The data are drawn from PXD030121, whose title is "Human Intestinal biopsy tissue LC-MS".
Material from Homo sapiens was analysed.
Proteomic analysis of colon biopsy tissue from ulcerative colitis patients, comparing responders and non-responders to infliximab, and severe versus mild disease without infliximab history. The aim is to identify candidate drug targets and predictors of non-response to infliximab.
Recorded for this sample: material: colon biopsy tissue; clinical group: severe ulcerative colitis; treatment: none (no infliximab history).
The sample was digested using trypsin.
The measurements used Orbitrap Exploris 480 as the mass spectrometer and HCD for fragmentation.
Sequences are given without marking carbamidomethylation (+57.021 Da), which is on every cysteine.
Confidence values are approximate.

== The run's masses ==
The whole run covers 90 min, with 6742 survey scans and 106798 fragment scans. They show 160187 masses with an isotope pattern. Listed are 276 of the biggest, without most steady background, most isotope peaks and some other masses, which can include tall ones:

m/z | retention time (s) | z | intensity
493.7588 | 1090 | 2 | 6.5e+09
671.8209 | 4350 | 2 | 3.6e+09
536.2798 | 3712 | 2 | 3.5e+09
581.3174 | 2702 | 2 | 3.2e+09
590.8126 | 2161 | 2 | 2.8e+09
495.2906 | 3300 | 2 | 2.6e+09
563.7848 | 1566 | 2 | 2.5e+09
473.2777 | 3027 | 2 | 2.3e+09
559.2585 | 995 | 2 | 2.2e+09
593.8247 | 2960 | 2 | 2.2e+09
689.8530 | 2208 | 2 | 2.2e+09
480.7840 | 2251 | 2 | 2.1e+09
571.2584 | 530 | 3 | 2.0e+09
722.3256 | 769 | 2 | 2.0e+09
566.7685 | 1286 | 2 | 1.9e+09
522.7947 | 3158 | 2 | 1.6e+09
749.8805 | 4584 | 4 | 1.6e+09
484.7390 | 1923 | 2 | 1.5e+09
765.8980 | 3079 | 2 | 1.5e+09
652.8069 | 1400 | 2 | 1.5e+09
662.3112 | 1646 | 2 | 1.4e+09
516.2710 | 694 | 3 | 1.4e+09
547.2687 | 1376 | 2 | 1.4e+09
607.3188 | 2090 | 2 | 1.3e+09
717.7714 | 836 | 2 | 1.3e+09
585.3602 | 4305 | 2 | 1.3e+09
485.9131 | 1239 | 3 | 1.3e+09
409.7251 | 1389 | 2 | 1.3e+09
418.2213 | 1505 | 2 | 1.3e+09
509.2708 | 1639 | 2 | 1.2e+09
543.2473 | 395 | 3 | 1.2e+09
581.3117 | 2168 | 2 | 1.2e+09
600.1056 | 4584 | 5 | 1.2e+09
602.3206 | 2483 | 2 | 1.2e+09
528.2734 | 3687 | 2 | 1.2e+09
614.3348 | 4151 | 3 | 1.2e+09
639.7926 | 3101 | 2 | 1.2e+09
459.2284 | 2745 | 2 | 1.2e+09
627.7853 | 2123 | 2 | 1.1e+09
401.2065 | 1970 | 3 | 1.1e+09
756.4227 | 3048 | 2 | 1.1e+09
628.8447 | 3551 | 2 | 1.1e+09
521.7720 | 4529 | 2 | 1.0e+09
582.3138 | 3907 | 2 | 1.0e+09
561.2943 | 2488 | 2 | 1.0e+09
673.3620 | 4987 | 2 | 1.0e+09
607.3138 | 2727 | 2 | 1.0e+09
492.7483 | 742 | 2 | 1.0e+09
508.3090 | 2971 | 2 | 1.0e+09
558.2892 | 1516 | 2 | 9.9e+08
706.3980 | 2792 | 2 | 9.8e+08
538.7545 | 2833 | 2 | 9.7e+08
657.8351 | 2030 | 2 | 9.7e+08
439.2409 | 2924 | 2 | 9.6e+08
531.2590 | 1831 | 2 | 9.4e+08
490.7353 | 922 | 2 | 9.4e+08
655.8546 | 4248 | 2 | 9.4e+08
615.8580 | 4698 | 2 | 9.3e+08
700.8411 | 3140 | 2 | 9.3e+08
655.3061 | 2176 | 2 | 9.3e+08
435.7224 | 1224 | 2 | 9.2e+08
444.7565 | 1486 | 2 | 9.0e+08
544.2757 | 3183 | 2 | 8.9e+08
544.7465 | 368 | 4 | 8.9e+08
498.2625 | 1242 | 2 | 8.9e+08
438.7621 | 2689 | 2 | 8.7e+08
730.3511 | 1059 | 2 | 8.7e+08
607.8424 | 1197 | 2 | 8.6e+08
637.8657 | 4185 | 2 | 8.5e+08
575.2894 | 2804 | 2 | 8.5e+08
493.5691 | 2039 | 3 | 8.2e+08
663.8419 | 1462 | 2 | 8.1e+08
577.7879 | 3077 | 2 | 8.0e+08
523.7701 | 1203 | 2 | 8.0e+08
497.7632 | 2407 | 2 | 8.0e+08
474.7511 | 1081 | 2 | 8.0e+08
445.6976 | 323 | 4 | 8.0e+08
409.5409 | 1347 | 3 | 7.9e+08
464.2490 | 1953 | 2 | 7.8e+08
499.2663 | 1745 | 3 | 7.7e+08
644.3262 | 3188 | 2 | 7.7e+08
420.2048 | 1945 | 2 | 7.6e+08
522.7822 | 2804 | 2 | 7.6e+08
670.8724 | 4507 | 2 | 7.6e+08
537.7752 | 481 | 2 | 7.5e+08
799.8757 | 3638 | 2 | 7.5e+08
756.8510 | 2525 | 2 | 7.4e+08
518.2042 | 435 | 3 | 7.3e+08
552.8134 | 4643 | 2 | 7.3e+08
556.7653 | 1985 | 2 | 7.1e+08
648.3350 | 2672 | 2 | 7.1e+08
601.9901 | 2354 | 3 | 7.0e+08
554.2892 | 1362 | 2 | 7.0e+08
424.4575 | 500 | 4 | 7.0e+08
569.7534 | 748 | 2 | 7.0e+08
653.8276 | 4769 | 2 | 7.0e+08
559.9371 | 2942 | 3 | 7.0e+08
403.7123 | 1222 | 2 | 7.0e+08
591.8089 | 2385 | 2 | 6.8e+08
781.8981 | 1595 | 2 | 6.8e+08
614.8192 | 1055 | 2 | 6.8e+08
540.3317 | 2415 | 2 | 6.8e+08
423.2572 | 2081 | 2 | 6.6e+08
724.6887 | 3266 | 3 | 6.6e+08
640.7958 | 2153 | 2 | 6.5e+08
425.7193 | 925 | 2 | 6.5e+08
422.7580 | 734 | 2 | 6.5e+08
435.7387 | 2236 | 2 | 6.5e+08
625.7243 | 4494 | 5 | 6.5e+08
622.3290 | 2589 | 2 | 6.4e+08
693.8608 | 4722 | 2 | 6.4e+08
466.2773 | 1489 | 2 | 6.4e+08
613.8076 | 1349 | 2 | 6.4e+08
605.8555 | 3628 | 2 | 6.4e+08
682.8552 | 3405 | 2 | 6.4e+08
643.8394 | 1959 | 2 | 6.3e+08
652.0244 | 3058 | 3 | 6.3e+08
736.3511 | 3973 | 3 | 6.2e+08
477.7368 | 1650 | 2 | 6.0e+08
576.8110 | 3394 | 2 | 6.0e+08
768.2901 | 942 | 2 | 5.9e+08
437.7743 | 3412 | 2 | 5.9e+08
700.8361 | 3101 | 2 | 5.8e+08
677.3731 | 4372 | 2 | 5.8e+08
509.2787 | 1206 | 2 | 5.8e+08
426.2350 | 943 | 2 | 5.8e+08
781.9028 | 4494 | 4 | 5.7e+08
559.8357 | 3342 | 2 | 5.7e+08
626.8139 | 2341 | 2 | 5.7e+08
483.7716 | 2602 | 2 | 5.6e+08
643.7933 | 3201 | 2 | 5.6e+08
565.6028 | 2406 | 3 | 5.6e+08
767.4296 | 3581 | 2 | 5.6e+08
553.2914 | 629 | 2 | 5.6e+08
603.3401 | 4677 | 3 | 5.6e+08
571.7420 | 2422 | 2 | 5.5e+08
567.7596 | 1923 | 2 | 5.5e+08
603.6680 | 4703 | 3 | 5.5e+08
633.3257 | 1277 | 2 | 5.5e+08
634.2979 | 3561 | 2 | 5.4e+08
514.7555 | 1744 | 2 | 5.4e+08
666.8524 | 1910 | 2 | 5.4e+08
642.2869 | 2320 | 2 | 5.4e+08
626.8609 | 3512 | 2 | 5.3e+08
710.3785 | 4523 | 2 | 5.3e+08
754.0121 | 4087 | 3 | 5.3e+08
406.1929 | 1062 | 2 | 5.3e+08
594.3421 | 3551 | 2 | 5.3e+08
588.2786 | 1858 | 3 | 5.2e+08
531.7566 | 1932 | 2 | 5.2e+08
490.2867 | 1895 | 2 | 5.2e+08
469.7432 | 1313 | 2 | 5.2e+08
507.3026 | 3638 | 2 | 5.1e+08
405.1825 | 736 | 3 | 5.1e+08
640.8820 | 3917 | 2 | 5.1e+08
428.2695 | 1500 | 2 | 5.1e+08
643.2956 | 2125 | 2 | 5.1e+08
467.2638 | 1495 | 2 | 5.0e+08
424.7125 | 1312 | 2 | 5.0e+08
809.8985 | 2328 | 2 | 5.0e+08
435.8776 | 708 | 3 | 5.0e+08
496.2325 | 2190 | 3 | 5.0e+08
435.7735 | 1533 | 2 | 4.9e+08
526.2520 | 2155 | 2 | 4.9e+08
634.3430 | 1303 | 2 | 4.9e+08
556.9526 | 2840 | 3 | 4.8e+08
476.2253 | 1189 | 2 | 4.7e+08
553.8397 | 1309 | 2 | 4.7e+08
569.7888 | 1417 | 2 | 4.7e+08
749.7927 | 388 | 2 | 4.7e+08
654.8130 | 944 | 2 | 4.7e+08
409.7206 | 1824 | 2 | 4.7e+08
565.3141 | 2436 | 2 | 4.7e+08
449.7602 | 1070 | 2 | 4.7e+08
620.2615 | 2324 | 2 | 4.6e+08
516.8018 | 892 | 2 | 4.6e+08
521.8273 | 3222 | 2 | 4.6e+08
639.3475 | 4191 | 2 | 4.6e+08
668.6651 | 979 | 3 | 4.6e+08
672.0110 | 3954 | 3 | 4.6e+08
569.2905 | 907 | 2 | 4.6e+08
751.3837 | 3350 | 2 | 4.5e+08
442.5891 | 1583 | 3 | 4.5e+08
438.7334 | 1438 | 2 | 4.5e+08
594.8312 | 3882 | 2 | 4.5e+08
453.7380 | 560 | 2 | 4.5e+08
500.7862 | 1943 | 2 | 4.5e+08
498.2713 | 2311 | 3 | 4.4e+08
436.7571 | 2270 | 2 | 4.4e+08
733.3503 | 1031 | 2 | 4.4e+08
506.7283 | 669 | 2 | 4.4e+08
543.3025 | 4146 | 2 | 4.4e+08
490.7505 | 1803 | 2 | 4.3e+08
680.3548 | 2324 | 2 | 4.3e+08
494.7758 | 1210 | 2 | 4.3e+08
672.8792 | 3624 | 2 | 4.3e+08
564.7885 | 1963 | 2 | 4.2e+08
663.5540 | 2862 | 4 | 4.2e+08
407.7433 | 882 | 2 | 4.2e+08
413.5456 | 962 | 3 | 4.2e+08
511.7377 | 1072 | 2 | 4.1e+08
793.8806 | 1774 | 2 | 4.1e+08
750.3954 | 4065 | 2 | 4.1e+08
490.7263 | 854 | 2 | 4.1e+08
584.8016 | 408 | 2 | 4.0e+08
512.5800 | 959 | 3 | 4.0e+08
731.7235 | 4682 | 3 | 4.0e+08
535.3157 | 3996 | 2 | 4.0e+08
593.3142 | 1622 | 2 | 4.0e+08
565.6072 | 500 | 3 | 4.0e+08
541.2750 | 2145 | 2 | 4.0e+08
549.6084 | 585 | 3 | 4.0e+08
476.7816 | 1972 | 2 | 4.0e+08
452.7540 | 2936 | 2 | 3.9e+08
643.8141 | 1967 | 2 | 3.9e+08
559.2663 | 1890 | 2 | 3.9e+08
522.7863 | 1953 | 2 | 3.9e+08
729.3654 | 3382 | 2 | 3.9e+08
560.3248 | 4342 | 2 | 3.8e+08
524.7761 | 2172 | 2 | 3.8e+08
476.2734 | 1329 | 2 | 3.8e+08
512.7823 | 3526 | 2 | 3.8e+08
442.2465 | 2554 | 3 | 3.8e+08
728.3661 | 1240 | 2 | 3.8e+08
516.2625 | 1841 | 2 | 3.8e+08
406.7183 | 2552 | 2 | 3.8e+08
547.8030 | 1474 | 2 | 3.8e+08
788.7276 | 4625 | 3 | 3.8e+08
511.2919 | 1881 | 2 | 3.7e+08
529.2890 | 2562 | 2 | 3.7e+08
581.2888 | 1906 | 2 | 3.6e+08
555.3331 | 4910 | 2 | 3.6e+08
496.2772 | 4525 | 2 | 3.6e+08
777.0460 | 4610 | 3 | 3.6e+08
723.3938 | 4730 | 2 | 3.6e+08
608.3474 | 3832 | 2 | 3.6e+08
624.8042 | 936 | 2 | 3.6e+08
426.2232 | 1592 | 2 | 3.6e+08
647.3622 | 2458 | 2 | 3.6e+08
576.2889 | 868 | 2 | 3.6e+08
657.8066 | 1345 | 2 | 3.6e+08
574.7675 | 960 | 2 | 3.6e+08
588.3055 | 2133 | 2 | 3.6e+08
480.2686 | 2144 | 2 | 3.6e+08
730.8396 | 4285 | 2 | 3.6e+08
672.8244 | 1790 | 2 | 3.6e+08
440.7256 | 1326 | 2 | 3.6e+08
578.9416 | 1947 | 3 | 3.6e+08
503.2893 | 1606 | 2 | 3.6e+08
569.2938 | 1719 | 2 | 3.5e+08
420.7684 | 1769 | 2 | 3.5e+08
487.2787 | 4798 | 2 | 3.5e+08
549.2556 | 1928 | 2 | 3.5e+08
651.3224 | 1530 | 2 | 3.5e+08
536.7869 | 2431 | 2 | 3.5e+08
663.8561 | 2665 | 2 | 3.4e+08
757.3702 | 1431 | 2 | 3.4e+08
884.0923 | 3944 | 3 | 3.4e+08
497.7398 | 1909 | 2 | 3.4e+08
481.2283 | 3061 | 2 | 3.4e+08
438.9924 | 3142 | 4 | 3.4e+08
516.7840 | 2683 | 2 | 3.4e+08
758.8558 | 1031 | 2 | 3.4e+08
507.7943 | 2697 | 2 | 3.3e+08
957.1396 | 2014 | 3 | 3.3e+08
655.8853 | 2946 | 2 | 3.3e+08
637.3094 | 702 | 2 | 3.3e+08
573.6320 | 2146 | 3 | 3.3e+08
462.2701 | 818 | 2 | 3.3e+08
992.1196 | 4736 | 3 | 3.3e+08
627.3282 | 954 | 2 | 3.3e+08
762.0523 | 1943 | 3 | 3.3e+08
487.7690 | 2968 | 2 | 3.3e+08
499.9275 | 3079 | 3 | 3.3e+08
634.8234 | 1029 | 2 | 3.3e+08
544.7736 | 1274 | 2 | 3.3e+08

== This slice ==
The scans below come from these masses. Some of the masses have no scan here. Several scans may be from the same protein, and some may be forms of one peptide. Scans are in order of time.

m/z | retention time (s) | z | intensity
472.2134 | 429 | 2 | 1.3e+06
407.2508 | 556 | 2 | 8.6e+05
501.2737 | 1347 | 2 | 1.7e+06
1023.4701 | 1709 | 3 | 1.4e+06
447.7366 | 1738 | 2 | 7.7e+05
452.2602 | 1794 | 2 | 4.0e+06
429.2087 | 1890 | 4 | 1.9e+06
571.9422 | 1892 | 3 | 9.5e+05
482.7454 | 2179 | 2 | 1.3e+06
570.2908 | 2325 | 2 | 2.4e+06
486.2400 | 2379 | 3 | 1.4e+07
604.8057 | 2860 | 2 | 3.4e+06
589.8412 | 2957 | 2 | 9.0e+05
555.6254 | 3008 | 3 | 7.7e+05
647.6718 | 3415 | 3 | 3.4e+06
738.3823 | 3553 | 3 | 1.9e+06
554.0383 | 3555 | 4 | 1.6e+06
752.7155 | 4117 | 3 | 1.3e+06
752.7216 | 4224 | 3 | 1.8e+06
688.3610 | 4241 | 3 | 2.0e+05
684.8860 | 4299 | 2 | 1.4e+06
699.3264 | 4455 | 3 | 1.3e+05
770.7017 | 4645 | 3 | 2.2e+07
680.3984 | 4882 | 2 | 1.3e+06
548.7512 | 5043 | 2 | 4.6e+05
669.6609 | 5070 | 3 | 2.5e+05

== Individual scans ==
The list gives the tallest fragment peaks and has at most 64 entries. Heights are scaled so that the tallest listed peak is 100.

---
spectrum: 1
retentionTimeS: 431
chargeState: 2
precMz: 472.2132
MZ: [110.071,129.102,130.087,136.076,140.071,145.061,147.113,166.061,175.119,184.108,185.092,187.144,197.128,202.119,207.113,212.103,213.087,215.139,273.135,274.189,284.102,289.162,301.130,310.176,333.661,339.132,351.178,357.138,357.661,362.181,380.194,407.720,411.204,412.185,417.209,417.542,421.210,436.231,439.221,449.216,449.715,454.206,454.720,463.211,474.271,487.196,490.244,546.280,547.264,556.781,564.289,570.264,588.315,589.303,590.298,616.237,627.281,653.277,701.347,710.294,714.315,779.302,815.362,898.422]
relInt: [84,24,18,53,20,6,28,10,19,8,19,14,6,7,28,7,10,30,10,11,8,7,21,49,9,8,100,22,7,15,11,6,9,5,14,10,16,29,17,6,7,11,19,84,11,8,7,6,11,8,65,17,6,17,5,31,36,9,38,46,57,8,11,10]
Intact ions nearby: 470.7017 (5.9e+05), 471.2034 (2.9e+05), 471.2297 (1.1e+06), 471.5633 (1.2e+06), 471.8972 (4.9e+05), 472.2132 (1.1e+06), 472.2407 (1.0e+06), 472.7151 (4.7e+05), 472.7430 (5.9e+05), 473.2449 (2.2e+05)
Fragment assignments: 129.102 [y1-H2O], 130.087 [y1-NH3], 136.076 [Y immonium], 147.113 [y1], 202.119 [a2], 212.103 [b2-H2O], 213.087 [b2-NH3], 310.176 [y2], 357.138 [b4-NH3], 357.661 [y6++], 421.210 [y3-H2O], 439.221 [y3], 463.211 [precursor-H2O++], 487.196 [b5-H2O], 570.264 [y4], 616.237 [b6-H2O], 627.281 [y5], 714.315 [y6], 779.302 [b7-H2O], 815.362 [y7]
Peptide: QTSGMEYK
Certainty: 0.99

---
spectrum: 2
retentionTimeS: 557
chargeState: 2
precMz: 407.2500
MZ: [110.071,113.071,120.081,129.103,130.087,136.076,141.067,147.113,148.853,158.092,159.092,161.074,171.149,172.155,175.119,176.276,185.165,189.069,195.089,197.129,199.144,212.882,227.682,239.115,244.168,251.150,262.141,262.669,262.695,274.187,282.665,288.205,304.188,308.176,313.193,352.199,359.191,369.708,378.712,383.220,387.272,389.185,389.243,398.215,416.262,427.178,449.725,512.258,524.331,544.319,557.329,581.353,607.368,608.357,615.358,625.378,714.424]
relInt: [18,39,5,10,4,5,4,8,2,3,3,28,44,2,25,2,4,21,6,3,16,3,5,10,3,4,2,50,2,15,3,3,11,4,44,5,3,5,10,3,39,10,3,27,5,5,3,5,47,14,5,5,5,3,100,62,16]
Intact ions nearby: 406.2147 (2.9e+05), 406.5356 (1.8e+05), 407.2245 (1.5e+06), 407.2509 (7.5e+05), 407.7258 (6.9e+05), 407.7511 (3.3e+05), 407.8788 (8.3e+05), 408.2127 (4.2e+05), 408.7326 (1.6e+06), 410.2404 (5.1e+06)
Fragment assignments: 158.092 [y1-NH3], 171.149 [a2], 172.155 [a2 iso1], 175.119 [y1], 199.144 [b2], 288.205 [y2], 416.262 [y3], 544.319 [y4], 615.358 [y5], 714.424 [y6]
Peptide: VVAQQIR
Certainty: 0.99

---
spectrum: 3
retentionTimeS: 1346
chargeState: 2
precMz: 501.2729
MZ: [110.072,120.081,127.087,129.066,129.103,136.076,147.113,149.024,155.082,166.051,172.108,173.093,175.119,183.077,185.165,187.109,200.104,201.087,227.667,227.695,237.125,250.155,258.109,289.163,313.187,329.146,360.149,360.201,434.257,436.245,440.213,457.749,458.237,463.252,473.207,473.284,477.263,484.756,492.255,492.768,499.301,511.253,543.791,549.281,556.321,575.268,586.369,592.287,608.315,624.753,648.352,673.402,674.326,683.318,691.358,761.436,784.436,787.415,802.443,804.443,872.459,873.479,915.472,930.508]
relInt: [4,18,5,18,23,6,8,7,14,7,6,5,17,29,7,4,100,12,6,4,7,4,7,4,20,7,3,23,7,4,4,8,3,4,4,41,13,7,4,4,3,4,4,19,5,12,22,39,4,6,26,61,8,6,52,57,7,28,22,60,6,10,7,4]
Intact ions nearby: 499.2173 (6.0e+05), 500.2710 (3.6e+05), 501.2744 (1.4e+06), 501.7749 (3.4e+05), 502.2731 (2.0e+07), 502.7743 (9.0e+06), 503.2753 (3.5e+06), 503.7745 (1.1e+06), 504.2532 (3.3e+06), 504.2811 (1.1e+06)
Fragment assignments: 129.066 [b2], 172.108 [a3], 175.119 [y1], 200.104 [b3], 258.109 [GAE internal], 289.163 [y2], 329.146 [b4], 360.201 [y3], 473.284 [y4], 511.253 [b6-H2O], 586.369 [y5], 673.402 [y6], 784.436 [y7-H2O], 802.443 [y7], 873.479 [y8], 930.508 [y9]
Peptide: AGAESILANR
Certainty: 0.99

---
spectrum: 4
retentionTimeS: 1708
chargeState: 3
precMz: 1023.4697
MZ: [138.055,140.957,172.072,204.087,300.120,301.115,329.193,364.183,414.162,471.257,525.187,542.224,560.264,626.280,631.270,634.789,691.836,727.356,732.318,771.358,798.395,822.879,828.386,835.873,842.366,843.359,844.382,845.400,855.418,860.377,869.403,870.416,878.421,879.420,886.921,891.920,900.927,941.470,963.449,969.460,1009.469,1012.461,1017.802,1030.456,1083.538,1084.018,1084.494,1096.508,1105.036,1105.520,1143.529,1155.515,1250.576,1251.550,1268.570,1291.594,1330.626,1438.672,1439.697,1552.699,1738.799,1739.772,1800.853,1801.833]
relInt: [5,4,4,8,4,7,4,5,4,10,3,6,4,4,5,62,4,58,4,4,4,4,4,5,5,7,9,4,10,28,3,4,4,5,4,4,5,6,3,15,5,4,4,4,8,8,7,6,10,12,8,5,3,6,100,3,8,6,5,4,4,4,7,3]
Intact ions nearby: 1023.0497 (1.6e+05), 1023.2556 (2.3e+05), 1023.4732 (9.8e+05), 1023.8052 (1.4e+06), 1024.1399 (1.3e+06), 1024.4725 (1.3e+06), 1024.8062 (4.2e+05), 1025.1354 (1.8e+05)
Fragment assignments: 798.395 [y6-NH3], 963.449 [y16++], 1012.461 [b9-H2O], 1017.802 [precursor-NH3+++], 1030.456 [b9], 1143.529 [b10]
Peptide: QSDNDVRNTISGMQKFMGEDLNFHER
Certainty: 0.25

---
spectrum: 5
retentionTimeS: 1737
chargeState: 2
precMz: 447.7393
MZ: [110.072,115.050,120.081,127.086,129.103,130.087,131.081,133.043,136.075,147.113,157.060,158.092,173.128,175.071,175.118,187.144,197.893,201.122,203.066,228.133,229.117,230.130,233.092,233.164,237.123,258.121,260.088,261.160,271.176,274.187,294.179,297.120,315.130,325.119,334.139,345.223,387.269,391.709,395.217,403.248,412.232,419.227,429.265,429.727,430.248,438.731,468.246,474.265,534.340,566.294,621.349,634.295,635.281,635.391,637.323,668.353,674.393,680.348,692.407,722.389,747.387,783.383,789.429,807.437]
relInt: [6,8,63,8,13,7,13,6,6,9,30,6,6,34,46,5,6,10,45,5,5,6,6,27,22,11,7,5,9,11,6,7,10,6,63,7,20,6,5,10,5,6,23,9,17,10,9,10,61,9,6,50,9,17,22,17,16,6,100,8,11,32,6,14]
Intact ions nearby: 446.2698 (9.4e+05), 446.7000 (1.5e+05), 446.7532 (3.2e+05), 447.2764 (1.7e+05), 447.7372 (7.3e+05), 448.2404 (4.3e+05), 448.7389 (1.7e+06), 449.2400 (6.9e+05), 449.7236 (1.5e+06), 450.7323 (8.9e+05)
Fragment assignments: 120.081 [F immonium], 158.092 [y1-NH3], 175.071 [a2], 175.118 [y1], 203.066 [b2], 233.164 [FL-CO internal], 260.088 [b3], 261.160 [FL internal], 274.187 [y2], 387.269 [y3], 395.217 [y7-H2O++], 419.227 [GTFL internal], 438.731 [precursor-H2O++], 534.340 [y4], 635.391 [y5], 674.393 [y6-H2O], 692.407 [y6], 789.429 [y7-H2O], 807.437 [y7]
Peptide: SDGTFLVR
Certainty: 0.99

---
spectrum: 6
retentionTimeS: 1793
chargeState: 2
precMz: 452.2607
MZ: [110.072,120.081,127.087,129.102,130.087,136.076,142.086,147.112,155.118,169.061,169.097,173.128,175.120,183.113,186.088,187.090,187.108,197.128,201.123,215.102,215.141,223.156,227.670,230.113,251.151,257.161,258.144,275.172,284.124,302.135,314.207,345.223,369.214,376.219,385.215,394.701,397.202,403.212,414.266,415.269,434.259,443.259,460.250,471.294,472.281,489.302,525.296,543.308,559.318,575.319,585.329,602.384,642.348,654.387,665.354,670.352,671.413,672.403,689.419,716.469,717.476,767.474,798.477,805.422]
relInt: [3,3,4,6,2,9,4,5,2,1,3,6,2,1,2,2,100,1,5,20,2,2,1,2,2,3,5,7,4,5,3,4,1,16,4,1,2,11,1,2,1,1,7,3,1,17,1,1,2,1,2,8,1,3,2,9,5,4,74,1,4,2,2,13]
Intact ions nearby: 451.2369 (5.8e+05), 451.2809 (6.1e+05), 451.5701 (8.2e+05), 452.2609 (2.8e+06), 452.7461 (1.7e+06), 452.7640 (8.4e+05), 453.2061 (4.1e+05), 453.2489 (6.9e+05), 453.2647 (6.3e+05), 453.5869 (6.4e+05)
Fragment assignments: 129.102 [y1-H2O], 130.087 [y1-NH3], 147.112 [y1], 173.128 [SL-CO internal], 183.113 [SL-H2O internal], 187.108 [a2], 201.123 [SL internal], 215.102 [b2], 230.113 [TQ internal], 257.161 [y2-H2O], 258.144 [y2-NH3], 275.172 [y2], 284.124 [b3-H2O], 302.135 [b3], 314.207 [SLL internal], 376.219 [y3], 443.259 [precursor-H2O++], 471.294 [y4-H2O], 489.302 [y4], 602.384 [y5], 671.413 [y6-H2O], 689.419 [y6]
Peptide: DVSLLTQK
Certainty: 0.99

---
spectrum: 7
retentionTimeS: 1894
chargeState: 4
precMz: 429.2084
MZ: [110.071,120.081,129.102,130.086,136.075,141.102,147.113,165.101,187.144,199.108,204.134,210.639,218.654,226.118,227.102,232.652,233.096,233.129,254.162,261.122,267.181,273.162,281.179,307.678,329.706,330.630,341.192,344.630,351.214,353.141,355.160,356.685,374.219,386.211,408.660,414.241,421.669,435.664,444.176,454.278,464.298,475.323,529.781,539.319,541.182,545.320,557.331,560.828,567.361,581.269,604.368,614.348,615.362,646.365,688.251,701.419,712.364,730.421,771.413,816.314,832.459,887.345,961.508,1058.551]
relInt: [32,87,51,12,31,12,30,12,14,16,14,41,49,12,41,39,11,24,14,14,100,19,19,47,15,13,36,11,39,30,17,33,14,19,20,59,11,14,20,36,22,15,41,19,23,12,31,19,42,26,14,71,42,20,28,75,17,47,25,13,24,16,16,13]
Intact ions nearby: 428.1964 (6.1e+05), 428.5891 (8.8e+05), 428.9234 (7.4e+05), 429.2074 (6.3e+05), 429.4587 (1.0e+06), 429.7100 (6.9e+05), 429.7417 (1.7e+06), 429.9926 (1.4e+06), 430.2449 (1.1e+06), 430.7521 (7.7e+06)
Fragment assignments: 110.071 [H immonium], 120.081 [F immonium], 129.102 [y1-H2O], 130.086 [y1-NH3], 136.075 [Y immonium], 147.113 [y1], 204.134 [y2], 341.192 [y3], 344.630 [b5++], 408.660 [b6++], 414.241 [y7++], 435.664 [b7-NH3++], 444.176 [b7++], 454.278 [y4], 541.182 [b4], 567.361 [y5], 688.251 [b5], 730.421 [y6], 816.314 [b6], 887.345 [b7]
Peptide: CQHDFQAPYLLHGK
Certainty: 0.99

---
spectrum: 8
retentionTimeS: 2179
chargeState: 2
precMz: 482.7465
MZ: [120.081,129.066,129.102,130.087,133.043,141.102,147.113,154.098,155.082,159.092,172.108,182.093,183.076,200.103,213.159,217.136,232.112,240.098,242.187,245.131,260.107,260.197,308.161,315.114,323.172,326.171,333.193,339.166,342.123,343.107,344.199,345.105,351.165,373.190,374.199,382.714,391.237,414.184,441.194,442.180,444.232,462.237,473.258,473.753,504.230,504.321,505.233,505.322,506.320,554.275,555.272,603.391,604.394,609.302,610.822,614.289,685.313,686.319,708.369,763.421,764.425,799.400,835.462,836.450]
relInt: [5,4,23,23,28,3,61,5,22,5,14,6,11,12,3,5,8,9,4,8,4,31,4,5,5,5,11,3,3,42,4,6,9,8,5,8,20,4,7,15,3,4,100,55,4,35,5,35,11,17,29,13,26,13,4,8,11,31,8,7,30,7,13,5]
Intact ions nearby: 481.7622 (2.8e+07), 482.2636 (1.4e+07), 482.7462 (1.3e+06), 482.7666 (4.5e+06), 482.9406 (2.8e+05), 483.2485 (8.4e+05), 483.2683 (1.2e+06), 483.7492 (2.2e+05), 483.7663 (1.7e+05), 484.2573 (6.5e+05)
Fragment assignments: 120.081 [F immonium], 129.102 [y1-H2O], 130.087 [y1-NH3], 147.113 [y1], 159.092 [W immonium], 240.098 [b2-NH3], 333.193 [y2], 339.166 [b3-NH3], 462.237 [y3], 609.302 [y4], 614.289 [b5-H2O], 708.369 [y5]
Peptide: QQVFEWK
Certainty: 0.99
Looks chimeric with: QACVLMIK, 2+, precursor 481.76. Ions: 200.103 [b2], 260.197 [y2], 391.237 [y3], 504.321 [y4], 603.391 [y5], 763.421 [y6]

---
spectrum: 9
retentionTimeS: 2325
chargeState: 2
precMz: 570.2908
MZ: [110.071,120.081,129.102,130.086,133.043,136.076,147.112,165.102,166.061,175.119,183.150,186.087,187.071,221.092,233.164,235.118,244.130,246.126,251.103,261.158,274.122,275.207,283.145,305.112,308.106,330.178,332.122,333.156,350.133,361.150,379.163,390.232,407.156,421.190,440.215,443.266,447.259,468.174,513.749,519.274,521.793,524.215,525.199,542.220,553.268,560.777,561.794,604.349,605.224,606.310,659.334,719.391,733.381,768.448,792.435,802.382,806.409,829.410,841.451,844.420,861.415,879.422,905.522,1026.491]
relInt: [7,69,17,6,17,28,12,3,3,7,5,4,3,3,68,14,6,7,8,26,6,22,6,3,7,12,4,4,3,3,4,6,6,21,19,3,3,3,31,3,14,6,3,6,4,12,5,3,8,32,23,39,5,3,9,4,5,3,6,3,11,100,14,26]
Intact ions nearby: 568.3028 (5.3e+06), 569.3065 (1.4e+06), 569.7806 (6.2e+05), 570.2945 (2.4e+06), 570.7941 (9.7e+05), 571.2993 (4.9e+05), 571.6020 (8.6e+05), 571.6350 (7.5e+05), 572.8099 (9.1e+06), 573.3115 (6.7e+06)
Fragment assignments: none made
Peptide: unassigned

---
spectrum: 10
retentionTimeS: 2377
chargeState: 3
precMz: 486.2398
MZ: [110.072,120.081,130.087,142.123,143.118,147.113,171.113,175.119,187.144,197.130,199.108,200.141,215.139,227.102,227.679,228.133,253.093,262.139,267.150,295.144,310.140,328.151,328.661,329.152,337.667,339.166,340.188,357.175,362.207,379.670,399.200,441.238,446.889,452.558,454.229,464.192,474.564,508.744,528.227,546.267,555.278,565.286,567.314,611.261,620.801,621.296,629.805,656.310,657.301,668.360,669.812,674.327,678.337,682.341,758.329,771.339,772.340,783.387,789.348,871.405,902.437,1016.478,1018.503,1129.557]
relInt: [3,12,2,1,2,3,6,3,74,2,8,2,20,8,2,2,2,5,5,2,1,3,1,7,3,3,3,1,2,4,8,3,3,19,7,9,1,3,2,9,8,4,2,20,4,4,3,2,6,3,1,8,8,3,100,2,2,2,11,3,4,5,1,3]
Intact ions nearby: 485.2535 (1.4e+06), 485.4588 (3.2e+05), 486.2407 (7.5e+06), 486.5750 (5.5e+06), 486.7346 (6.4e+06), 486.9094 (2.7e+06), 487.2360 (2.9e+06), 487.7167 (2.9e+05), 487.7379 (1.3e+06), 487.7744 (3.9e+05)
Fragment assignments: 110.072 [H immonium], 120.081 [F immonium], 130.087 [y1-NH3], 147.113 [y1], 171.113 [a2], 199.108 [b2], 262.139 [y2], 310.140 [b3-H2O], 328.151 [b3], 328.661 [y5-H2O++], 329.152 [y5-NH3++], 337.667 [y5++], 339.166 [ELN-H2O internal], 340.188 [PEL internal], 357.175 [ELN internal], 399.200 [y3], 441.238 [b4], 452.558 [y11+++], 454.229 [PELN internal], 508.744 [y8++], 546.267 [y4], 555.278 [b5], 565.286 [y9++], 567.314 [PELNL internal], 620.801 [y10-H2O++], 621.296 [y10-NH3++], 629.805 [y10++], 656.310 [y5-H2O], 657.301 [y5-NH3], 668.360 [b6], 669.812 [y11-NH3++], 674.327 [y5], 678.337 [y11++], 682.341 [PELNLD internal], 771.339 [y6-H2O], 783.387 [b7], 789.348 [y6], 902.437 [y7], 1016.478 [y8], 1129.557 [y9]
Peptide: TPELNLDQFHDK
Certainty: 0.99
Looks chimeric with: TIFFCER, 2+, precursor 486.73. Ions: 175.119 [y1], 215.139 [b2], 362.207 [b3], 464.192 [y3], 611.261 [y4], 758.329 [y5]

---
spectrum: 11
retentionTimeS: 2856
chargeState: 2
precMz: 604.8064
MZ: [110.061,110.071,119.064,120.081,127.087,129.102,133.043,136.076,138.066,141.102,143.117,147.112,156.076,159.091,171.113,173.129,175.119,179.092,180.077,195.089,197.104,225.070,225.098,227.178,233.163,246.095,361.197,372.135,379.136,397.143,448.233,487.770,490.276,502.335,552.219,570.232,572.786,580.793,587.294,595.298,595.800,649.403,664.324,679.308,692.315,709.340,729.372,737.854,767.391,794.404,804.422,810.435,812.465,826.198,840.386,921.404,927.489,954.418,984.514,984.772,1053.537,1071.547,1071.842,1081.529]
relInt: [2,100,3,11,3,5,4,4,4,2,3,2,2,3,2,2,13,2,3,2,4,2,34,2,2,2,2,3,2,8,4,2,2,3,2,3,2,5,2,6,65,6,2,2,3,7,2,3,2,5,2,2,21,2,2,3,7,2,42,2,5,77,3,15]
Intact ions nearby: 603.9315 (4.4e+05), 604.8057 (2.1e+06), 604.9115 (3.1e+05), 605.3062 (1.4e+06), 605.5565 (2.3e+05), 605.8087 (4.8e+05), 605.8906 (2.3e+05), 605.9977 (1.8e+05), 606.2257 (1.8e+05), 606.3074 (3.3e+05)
Fragment assignments: 110.071 [H immonium], 120.081 [F immonium], 136.076 [Y immonium], 175.119 [y1], 197.104 [a2], 225.098 [b2], 379.136 [b4-H2O], 397.143 [b4], 502.335 [y4], 595.800 [precursor-H2O++], 649.403 [y5], 812.465 [y6], 921.404 [b8], 927.489 [y7], 984.514 [y8], 1053.537 [y9-H2O], 1071.547 [y9]
Peptide: HSGDYFTLLR
Certainty: 0.99
Looks chimeric with: CPNPTCENMNFSWR, 3+, precursor 604.91. Ions: 361.197 [y2], 372.135 [b3], 448.233 [y3], 570.232 [b5], 595.298 [y4], 709.340 [y5], 840.386 [y6], 954.418 [y7]

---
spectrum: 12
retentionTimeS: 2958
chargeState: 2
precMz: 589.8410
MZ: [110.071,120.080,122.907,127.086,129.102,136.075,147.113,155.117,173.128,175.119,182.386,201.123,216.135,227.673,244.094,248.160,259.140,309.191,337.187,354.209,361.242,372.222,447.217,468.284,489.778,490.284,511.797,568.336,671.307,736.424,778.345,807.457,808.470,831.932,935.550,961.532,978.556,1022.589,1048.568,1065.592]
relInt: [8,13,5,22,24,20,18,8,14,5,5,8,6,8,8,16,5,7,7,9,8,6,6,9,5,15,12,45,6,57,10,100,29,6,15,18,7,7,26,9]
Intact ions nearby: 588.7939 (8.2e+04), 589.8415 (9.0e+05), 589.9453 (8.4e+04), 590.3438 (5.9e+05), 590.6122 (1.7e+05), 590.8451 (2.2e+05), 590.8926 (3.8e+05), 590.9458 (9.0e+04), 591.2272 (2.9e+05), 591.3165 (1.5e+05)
Fragment assignments: 120.080 [F immonium], 129.102 [y1-H2O], 147.113 [y1], 173.128 [a2], 201.123 [b2], 248.160 [y2], 259.140 [SK[Carbamyl] internal], 354.209 [b3-H2O], 361.242 [y3], 372.222 [b3], 489.778 [y8++], 490.284 [y4], 736.424 [y6], 807.457 [y7], 961.532 [y8-NH3], 978.556 [y8], 1048.568 [y9-NH3], 1065.592 [y9]
Peptide: LSK[Carbamyl]AFVELTK
Certainty: 0.90

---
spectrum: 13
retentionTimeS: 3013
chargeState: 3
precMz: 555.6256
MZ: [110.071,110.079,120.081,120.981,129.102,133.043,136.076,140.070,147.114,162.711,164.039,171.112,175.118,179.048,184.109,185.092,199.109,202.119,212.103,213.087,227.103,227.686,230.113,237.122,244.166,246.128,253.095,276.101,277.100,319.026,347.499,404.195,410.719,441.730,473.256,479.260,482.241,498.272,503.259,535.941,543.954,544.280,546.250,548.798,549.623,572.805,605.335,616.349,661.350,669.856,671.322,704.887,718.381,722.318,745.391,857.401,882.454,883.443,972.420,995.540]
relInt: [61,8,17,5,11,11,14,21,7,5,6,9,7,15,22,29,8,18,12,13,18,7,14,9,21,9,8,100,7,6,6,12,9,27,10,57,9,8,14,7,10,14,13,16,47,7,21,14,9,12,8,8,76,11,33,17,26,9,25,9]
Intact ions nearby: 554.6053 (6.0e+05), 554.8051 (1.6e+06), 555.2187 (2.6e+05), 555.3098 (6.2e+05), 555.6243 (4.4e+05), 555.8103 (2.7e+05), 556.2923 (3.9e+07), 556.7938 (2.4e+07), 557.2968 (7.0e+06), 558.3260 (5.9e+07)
Fragment assignments: 110.071 [H immonium], 129.102 [y1-H2O], 133.043 [C(cam) immonium], 147.114 [y1], 171.112 [TP-CO internal], 199.109 [TP internal], 202.119 [a2], 212.103 [b2-H2O], 213.087 [b2-NH3], 227.103 [PE internal], 230.113 [b2], 244.166 [y2], 404.195 [y3], 441.730 [y7++], 479.260 [y12+++], 498.272 [y8++], 503.259 [y4], 548.798 [y9++], 549.623 [precursor-H2O+++], 572.805 [b10-H2O++], 605.335 [y10++], 616.349 [y5], 661.350 [y11-NH3++], 669.856 [y11++], 718.381 [y12++], 745.391 [y6], 882.454 [y7], 995.540 [y8]
Peptide: QTPELTLHEIVCPK
Certainty: 0.99

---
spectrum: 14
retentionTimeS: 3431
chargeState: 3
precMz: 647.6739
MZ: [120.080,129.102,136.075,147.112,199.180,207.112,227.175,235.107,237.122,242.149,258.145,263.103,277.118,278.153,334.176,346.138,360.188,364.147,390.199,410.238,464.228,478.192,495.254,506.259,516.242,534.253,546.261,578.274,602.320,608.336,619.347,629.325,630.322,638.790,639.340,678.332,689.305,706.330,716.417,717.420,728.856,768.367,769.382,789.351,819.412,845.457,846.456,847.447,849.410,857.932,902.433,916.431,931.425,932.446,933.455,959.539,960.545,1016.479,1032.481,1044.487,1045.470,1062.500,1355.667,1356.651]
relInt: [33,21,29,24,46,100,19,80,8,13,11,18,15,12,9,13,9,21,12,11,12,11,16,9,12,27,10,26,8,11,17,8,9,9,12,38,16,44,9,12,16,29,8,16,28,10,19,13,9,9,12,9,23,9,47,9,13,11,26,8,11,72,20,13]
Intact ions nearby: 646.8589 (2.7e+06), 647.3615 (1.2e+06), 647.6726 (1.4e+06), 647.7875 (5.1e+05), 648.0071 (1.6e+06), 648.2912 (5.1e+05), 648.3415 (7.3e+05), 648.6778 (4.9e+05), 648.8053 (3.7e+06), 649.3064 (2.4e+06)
Against scan 10, this peptide measures about 484.30 Da heavier. Recurring here: that scan's y1, y4, y6, y7, y8 and y11++.
Fragment assignments: 120.080 [F immonium], 129.102 [y1-H2O], 147.112 [y1], 199.180 [a2], 227.175 [b2], 360.188 [SK[Carbamyl]T internal], 546.261 [y4], 678.332 [y11++], 728.856 [y12++], 789.351 [y6], 849.410 [y14-NH3++], 902.433 [y7], 1016.479 [y8], 1355.667 [y11]
Peptide: LLSK[Carbamyl]TPELNLDQFHDK
Certainty: 0.90

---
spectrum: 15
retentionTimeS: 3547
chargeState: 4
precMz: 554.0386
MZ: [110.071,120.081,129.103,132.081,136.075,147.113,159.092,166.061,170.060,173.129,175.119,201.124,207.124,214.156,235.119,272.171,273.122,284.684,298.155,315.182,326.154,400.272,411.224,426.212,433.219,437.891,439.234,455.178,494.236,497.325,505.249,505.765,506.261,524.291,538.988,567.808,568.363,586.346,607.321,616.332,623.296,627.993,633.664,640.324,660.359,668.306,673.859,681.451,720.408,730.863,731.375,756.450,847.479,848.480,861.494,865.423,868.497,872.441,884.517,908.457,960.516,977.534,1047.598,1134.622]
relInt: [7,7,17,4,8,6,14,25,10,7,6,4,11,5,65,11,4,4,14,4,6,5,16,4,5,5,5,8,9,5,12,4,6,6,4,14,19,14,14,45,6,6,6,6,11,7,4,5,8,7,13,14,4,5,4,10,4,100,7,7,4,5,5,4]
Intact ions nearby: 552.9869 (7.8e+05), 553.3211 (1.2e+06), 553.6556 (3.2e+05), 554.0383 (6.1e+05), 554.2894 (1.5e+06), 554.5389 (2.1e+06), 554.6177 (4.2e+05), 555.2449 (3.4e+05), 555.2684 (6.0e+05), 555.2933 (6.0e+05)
Fragment assignments: 136.075 [Y immonium], 159.092 [W immonium], 175.119 [y1], 272.171 [y2], 298.155 [b2-NH3], 315.182 [b2], 326.154 [PPM internal], 400.272 [y3], 411.224 [y10+++], 426.212 [b7-NH3++], 439.234 [PPMI internal], 524.291 [y8++], 567.808 [y9++], 586.346 [y4], 607.321 [y10-H2O++], 616.332 [y10++], 623.296 [b5-NH3], 633.664 [y16+++], 640.324 [b5], 668.306 [PPMIDN internal], 730.863 [y12++], 756.450 [y6], 884.517 [y7]
Peptide: WKPPMIDNPSYQGIWKPR
Certainty: 0.99

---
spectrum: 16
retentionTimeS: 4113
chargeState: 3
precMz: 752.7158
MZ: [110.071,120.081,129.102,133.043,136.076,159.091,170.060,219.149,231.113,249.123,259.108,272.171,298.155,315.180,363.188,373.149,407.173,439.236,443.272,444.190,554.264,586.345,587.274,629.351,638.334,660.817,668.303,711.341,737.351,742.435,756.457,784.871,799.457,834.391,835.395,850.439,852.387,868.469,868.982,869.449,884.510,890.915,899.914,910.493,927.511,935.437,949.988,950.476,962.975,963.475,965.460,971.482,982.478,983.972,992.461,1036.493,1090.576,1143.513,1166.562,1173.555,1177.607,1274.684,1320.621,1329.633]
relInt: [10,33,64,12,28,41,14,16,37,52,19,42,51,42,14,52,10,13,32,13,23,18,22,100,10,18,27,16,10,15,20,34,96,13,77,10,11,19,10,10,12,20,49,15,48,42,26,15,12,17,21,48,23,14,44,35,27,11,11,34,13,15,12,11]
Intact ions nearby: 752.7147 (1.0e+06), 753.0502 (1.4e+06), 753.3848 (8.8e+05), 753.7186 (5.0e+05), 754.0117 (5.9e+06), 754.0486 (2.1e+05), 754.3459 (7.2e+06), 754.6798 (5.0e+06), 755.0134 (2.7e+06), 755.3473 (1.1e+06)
Relative to scan 15, this peptide measures about 43.00 Da heavier. Shared peaks include that scan's b2 and y2. Shifted by that mass: that scan's y3 to 443.272, y4 to 629.351, y6 to 799.457, y7 to 927.511.
Fragment assignments: 136.076 [Y immonium], 159.091 [W immonium], 272.171 [y2], 298.155 [b2-NH3], 315.180 [b2], 439.236 [PPMI internal], 443.272 [y3], 554.264 [PPMID internal], 629.351 [y4], 668.303 [PPMIDN internal], 742.435 [y5], 799.457 [y6], 910.493 [y7-NH3], 927.511 [y7], 962.975 [y16-NH3++], 963.475 [y16-NH3++ iso1], 965.460 [b8-NH3], 971.482 [y16++], 982.478 [b8], 983.972 [b16-H2O++], 1090.576 [y8], 1166.562 [b10], 1177.607 [y9], 1329.633 [b11]
Peptide: WKPPMIDNPSYQGIWK[Carbamyl]PR
Certainty: 0.90

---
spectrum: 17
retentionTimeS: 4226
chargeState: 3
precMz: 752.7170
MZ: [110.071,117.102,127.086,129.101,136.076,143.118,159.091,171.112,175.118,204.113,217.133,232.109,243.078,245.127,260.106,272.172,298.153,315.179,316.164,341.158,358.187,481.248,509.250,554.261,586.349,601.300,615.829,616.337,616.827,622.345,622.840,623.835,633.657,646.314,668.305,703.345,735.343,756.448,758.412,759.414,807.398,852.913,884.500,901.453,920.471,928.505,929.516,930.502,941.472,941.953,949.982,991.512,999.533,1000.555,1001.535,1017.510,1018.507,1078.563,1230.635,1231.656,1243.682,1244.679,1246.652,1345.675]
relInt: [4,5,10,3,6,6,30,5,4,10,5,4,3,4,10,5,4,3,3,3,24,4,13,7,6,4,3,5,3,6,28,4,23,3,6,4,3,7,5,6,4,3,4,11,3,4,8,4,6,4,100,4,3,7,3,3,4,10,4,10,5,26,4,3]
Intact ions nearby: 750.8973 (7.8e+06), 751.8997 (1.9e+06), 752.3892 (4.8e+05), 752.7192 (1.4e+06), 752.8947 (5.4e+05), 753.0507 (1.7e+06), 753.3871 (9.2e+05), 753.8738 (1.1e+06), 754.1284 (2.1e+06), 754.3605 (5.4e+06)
Against scan 15, the neutral mass is about 43.00 Da heavier. Shared peaks include scan 15's y1, y2, y4, y6, y7, y10++ and y16+++. Moved by the same mass: scan 15's b2 to 358.187.
Fragment assignments: 136.076 [Y immonium], 143.118 [GI-CO internal], 159.091 [W immonium], 171.112 [GI internal], 175.118 [y1], 272.172 [y2], 315.179 [WK internal], 341.158 [b2-NH3], 358.187 [b2], 554.261 [PPMID internal], 586.349 [y4], 616.337 [y10++], 633.657 [y16+++], 646.314 [PSYQGI internal], 668.305 [PPMIDN internal], 756.448 [y6], 852.913 [y14++], 884.500 [y7], 901.453 [y15++], 941.472 [y16-NH3++], 949.982 [y16++], 1231.656 [y10], 1345.675 [y11]
Peptide: WK[Carbamyl]PPMIDNPSYQGIWKPR
Certainty: 0.70
Next best: [Carbamyl]-WKPPMIDNPSYQGIWKPR, probability 0.20
These differ only in where the modification sits.

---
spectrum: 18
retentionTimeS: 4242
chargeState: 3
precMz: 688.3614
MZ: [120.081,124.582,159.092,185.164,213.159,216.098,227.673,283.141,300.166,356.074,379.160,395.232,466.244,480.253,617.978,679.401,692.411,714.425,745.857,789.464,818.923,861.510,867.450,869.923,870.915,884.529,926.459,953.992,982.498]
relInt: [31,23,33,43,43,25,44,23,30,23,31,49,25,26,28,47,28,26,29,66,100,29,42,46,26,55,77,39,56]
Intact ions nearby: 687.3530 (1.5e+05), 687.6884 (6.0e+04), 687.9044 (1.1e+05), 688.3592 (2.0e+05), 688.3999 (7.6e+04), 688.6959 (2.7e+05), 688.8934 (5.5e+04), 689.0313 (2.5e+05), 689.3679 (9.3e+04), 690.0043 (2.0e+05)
Fragment assignments: 283.141 [ANP internal], 379.160 [LE[Cation:Na]N internal], 395.232 [y6++], 466.244 [y3], 692.411 [y5], 789.464 [y6], 818.923 [y15++], 953.992 [y19++], 982.498 [y20++]
Peptide: VGGGGVGGGLLENANPLIYQR and a sodium ion in place of a proton (+21.982 Da), position not fixed by the fragments
Certainty: 0.40

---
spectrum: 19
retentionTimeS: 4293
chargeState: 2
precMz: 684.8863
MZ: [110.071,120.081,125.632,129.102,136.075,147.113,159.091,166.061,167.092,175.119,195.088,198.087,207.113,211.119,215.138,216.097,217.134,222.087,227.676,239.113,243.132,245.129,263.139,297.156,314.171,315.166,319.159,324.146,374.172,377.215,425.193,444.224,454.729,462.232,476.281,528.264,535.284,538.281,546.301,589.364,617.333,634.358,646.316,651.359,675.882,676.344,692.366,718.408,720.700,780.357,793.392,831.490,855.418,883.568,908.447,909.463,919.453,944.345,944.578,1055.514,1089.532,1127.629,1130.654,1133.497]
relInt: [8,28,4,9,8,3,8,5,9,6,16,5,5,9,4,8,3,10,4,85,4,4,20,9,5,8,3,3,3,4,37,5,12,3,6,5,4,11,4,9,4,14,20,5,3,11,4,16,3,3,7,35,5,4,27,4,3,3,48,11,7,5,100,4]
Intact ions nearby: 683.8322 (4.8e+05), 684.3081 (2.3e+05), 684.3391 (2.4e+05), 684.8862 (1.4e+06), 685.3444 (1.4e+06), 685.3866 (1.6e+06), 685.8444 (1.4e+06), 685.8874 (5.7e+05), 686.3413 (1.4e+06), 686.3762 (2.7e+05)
Fragment assignments: 110.071 [H immonium], 159.091 [W immonium], 175.119 [y1], 211.119 [a2], 215.138 [LE-CO internal], 239.113 [b2], 243.132 [LE internal], 324.146 [HW internal], 377.215 [y3], 425.193 [b3], 476.281 [y4], 538.281 [b4], 589.364 [y5], 634.358 [y10++], 651.359 [b5], 675.882 [precursor-H2O++], 718.408 [y6], 831.490 [y7], 944.578 [y8], 1130.654 [y9]
Peptide: THWLLELVTTR
Certainty: 0.99

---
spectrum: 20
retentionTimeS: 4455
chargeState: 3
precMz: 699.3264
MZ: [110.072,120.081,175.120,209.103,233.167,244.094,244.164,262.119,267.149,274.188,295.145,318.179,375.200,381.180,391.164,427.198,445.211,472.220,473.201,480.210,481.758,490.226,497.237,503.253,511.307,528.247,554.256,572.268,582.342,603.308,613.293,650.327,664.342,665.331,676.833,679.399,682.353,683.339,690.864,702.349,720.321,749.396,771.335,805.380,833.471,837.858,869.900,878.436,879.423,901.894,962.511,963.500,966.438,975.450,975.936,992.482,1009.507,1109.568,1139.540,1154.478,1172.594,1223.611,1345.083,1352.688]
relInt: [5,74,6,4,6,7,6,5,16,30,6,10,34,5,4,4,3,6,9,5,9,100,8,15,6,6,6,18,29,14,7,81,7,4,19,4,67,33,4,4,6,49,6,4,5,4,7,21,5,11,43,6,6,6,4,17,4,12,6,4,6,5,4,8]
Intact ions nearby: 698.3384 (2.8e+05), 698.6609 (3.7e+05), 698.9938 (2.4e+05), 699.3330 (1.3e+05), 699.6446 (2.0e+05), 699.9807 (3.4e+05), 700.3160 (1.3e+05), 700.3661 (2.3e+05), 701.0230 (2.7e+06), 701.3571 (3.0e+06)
Fragment assignments: none made
Peptide: none found

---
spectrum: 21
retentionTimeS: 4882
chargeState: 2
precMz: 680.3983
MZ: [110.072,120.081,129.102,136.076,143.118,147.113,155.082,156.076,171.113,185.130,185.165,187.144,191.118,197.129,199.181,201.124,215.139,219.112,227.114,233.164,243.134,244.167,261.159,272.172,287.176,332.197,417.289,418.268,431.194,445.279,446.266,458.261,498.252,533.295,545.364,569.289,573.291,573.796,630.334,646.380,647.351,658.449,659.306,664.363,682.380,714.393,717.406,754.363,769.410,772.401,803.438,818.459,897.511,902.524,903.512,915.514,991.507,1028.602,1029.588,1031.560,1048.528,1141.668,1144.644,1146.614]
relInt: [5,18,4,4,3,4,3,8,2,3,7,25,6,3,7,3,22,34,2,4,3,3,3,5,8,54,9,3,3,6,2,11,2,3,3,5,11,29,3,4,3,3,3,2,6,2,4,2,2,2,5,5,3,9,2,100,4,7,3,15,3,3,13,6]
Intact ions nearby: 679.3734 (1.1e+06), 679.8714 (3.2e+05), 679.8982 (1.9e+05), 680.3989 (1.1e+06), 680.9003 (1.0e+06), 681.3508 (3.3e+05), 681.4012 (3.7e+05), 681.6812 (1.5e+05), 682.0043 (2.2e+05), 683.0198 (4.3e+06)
Fragment assignments: 120.081 [F immonium], 129.102 [y1-H2O], 147.113 [y1], 185.130 [AL internal], 191.118 [a2], 201.124 [LS internal], 219.112 [b2], 332.197 [b3], 417.289 [a4], 418.268 [y4], 445.279 [b4], 458.261 [y9++], 498.252 [PTALD internal], 533.295 [y5], 569.289 [PTALDA internal], 646.380 [y6], 717.406 [y7], 818.459 [y8], 897.511 [y9-H2O], 915.514 [y9], 1028.602 [y10], 1141.668 [y11]
Peptide: FALIPTALDALSK
Certainty: 0.75
Next best: FALLPTALDALSK, probability 0.25
Leucine and isoleucine cannot be told apart here.

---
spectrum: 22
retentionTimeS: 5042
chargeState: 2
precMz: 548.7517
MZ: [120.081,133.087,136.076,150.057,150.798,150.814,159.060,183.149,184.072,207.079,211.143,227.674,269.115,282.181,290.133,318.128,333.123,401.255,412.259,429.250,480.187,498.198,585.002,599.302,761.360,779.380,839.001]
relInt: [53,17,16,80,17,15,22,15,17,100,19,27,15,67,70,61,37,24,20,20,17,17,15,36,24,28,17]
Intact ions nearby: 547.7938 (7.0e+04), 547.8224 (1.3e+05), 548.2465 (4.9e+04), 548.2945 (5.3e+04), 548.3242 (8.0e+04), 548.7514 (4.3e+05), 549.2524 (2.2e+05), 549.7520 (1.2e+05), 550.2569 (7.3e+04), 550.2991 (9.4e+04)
Fragment assignments: 120.081 [F immonium], 150.057 [y1], 183.149 [PL-CO internal], 207.079 [y2], 211.143 [PL internal], 282.181 [PLA internal], 290.133 [a2], 318.128 [b2], 333.123 [y4-H2O], 429.250 [PLAF internal], 480.187 [y5-H2O], 498.198 [y5], 599.302 [b5], 761.360 [y8-H2O], 779.380 [y8]
Peptide: MWPLAFGSGM
Certainty: 0.70

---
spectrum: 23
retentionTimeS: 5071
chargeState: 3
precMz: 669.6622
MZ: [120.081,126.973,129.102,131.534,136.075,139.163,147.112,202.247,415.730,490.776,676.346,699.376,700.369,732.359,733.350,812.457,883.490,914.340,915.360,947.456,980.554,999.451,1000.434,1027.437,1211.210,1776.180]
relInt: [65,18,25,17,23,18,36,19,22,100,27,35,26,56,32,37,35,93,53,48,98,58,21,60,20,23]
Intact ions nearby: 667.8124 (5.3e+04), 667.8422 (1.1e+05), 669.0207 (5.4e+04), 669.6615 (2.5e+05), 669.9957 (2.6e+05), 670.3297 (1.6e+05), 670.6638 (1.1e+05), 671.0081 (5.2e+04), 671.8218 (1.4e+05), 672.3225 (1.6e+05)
Fragment assignments: 120.081 [F immonium], 129.102 [y1-H2O], 136.075 [Y immonium], 147.112 [y1], 490.776 [y8++], 699.376 [y5], 812.457 [y6], 883.490 [y7], 914.340 [b8], 947.456 [y16++], 980.554 [y8], 1027.437 [b9]
Peptide: IGDQEFDSLPALLEFYK + a sodium ion in place of a proton (+21.982 Da) (site open)
Certainty: 0.40

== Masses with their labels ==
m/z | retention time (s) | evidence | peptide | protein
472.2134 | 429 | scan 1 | QTSGMEYK | CANX
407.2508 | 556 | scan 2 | VVAQQIR | IDUA
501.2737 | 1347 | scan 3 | AGAESILANR | VAV1
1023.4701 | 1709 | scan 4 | QSDNDVRNTISGMQKFMGEDLNFHER (only a guess) | -
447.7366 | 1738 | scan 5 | SDGTFLVR | VAV1
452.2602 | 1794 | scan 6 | DVSLLTQK | CMBL
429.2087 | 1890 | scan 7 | CQHDFQAPYLLHGK | MICOS10
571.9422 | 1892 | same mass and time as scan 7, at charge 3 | CQHDFQAPYLLHGK | MICOS10
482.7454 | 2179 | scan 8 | QQVFEWK | IDUA
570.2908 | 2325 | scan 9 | not assigned | -
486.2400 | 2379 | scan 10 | TPELNLDQFHDK | CANX
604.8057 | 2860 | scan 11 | HSGDYFTLLR | USP9X
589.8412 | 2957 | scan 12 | LSK[Carbamyl]AFVELTK | PGM3
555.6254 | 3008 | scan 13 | QTPELTLHEIVCPK | ADAMDEC1
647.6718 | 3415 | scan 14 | LLSK[Carbamyl]TPELNLDQFHDK | CANX
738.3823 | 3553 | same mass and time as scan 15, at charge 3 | WKPPMIDNPSYQGIWKPR | CANX
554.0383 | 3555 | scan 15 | WKPPMIDNPSYQGIWKPR | CANX
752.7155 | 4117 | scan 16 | WKPPMIDNPSYQGIWK[Carbamyl]PR | CANX
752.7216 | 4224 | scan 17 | WK[Carbamyl]PPMIDNPSYQGIWKPR (site uncertain) | CANX
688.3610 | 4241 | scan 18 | VGGGGVGGGLLENANPLIYQR with a sodium ion in place of a proton (+21.982 Da) (unlocalised) (only a guess) | CIAO2B, if the peptide is right
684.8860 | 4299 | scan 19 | THWLLELVTTR | IDUA
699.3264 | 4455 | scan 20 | not assigned | -
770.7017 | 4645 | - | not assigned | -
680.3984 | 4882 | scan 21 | FALIPTALDALSK (I or L uncertain) | USP9X (or a close relative)
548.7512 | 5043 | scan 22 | MWPLAFGSGM (uncertain) | MICOS10, if the peptide is right
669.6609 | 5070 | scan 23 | IGDQEFDSLPALLEFYK and a sodium ion in place of a proton (+21.982 Da), position not fixed by the fragments (only a guess) | CRK, if the peptide is right

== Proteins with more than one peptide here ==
- Scans 1, 10, 14, 15, 16 and 17: 4 peptides of Calnexin (CANX, P27824). These scans cover residues 167-182, 383-400 and 508-515 of its 592 residues.
- Scans 2, 8 and 19: 3 peptides of Alpha-L-iduronidase (IDUA, P35475). These scans cover residues 90-100, 147-153 and 278-284 of its 653 residues.
- Scans 3 and 5: 2 peptides of Proto-oncogene vav (VAV1, P15498). These scans cover residues 679-696 of its 845 residues.
- Scans 11 and 21: 2 peptides of Ubiquitin carboxyl-terminal hydrolase 9X (USP9X, Q93008). These scans cover residues 1296-1308 and 1371-1380 of its 2554 residues. 1 of the peptides could also come from a close relative.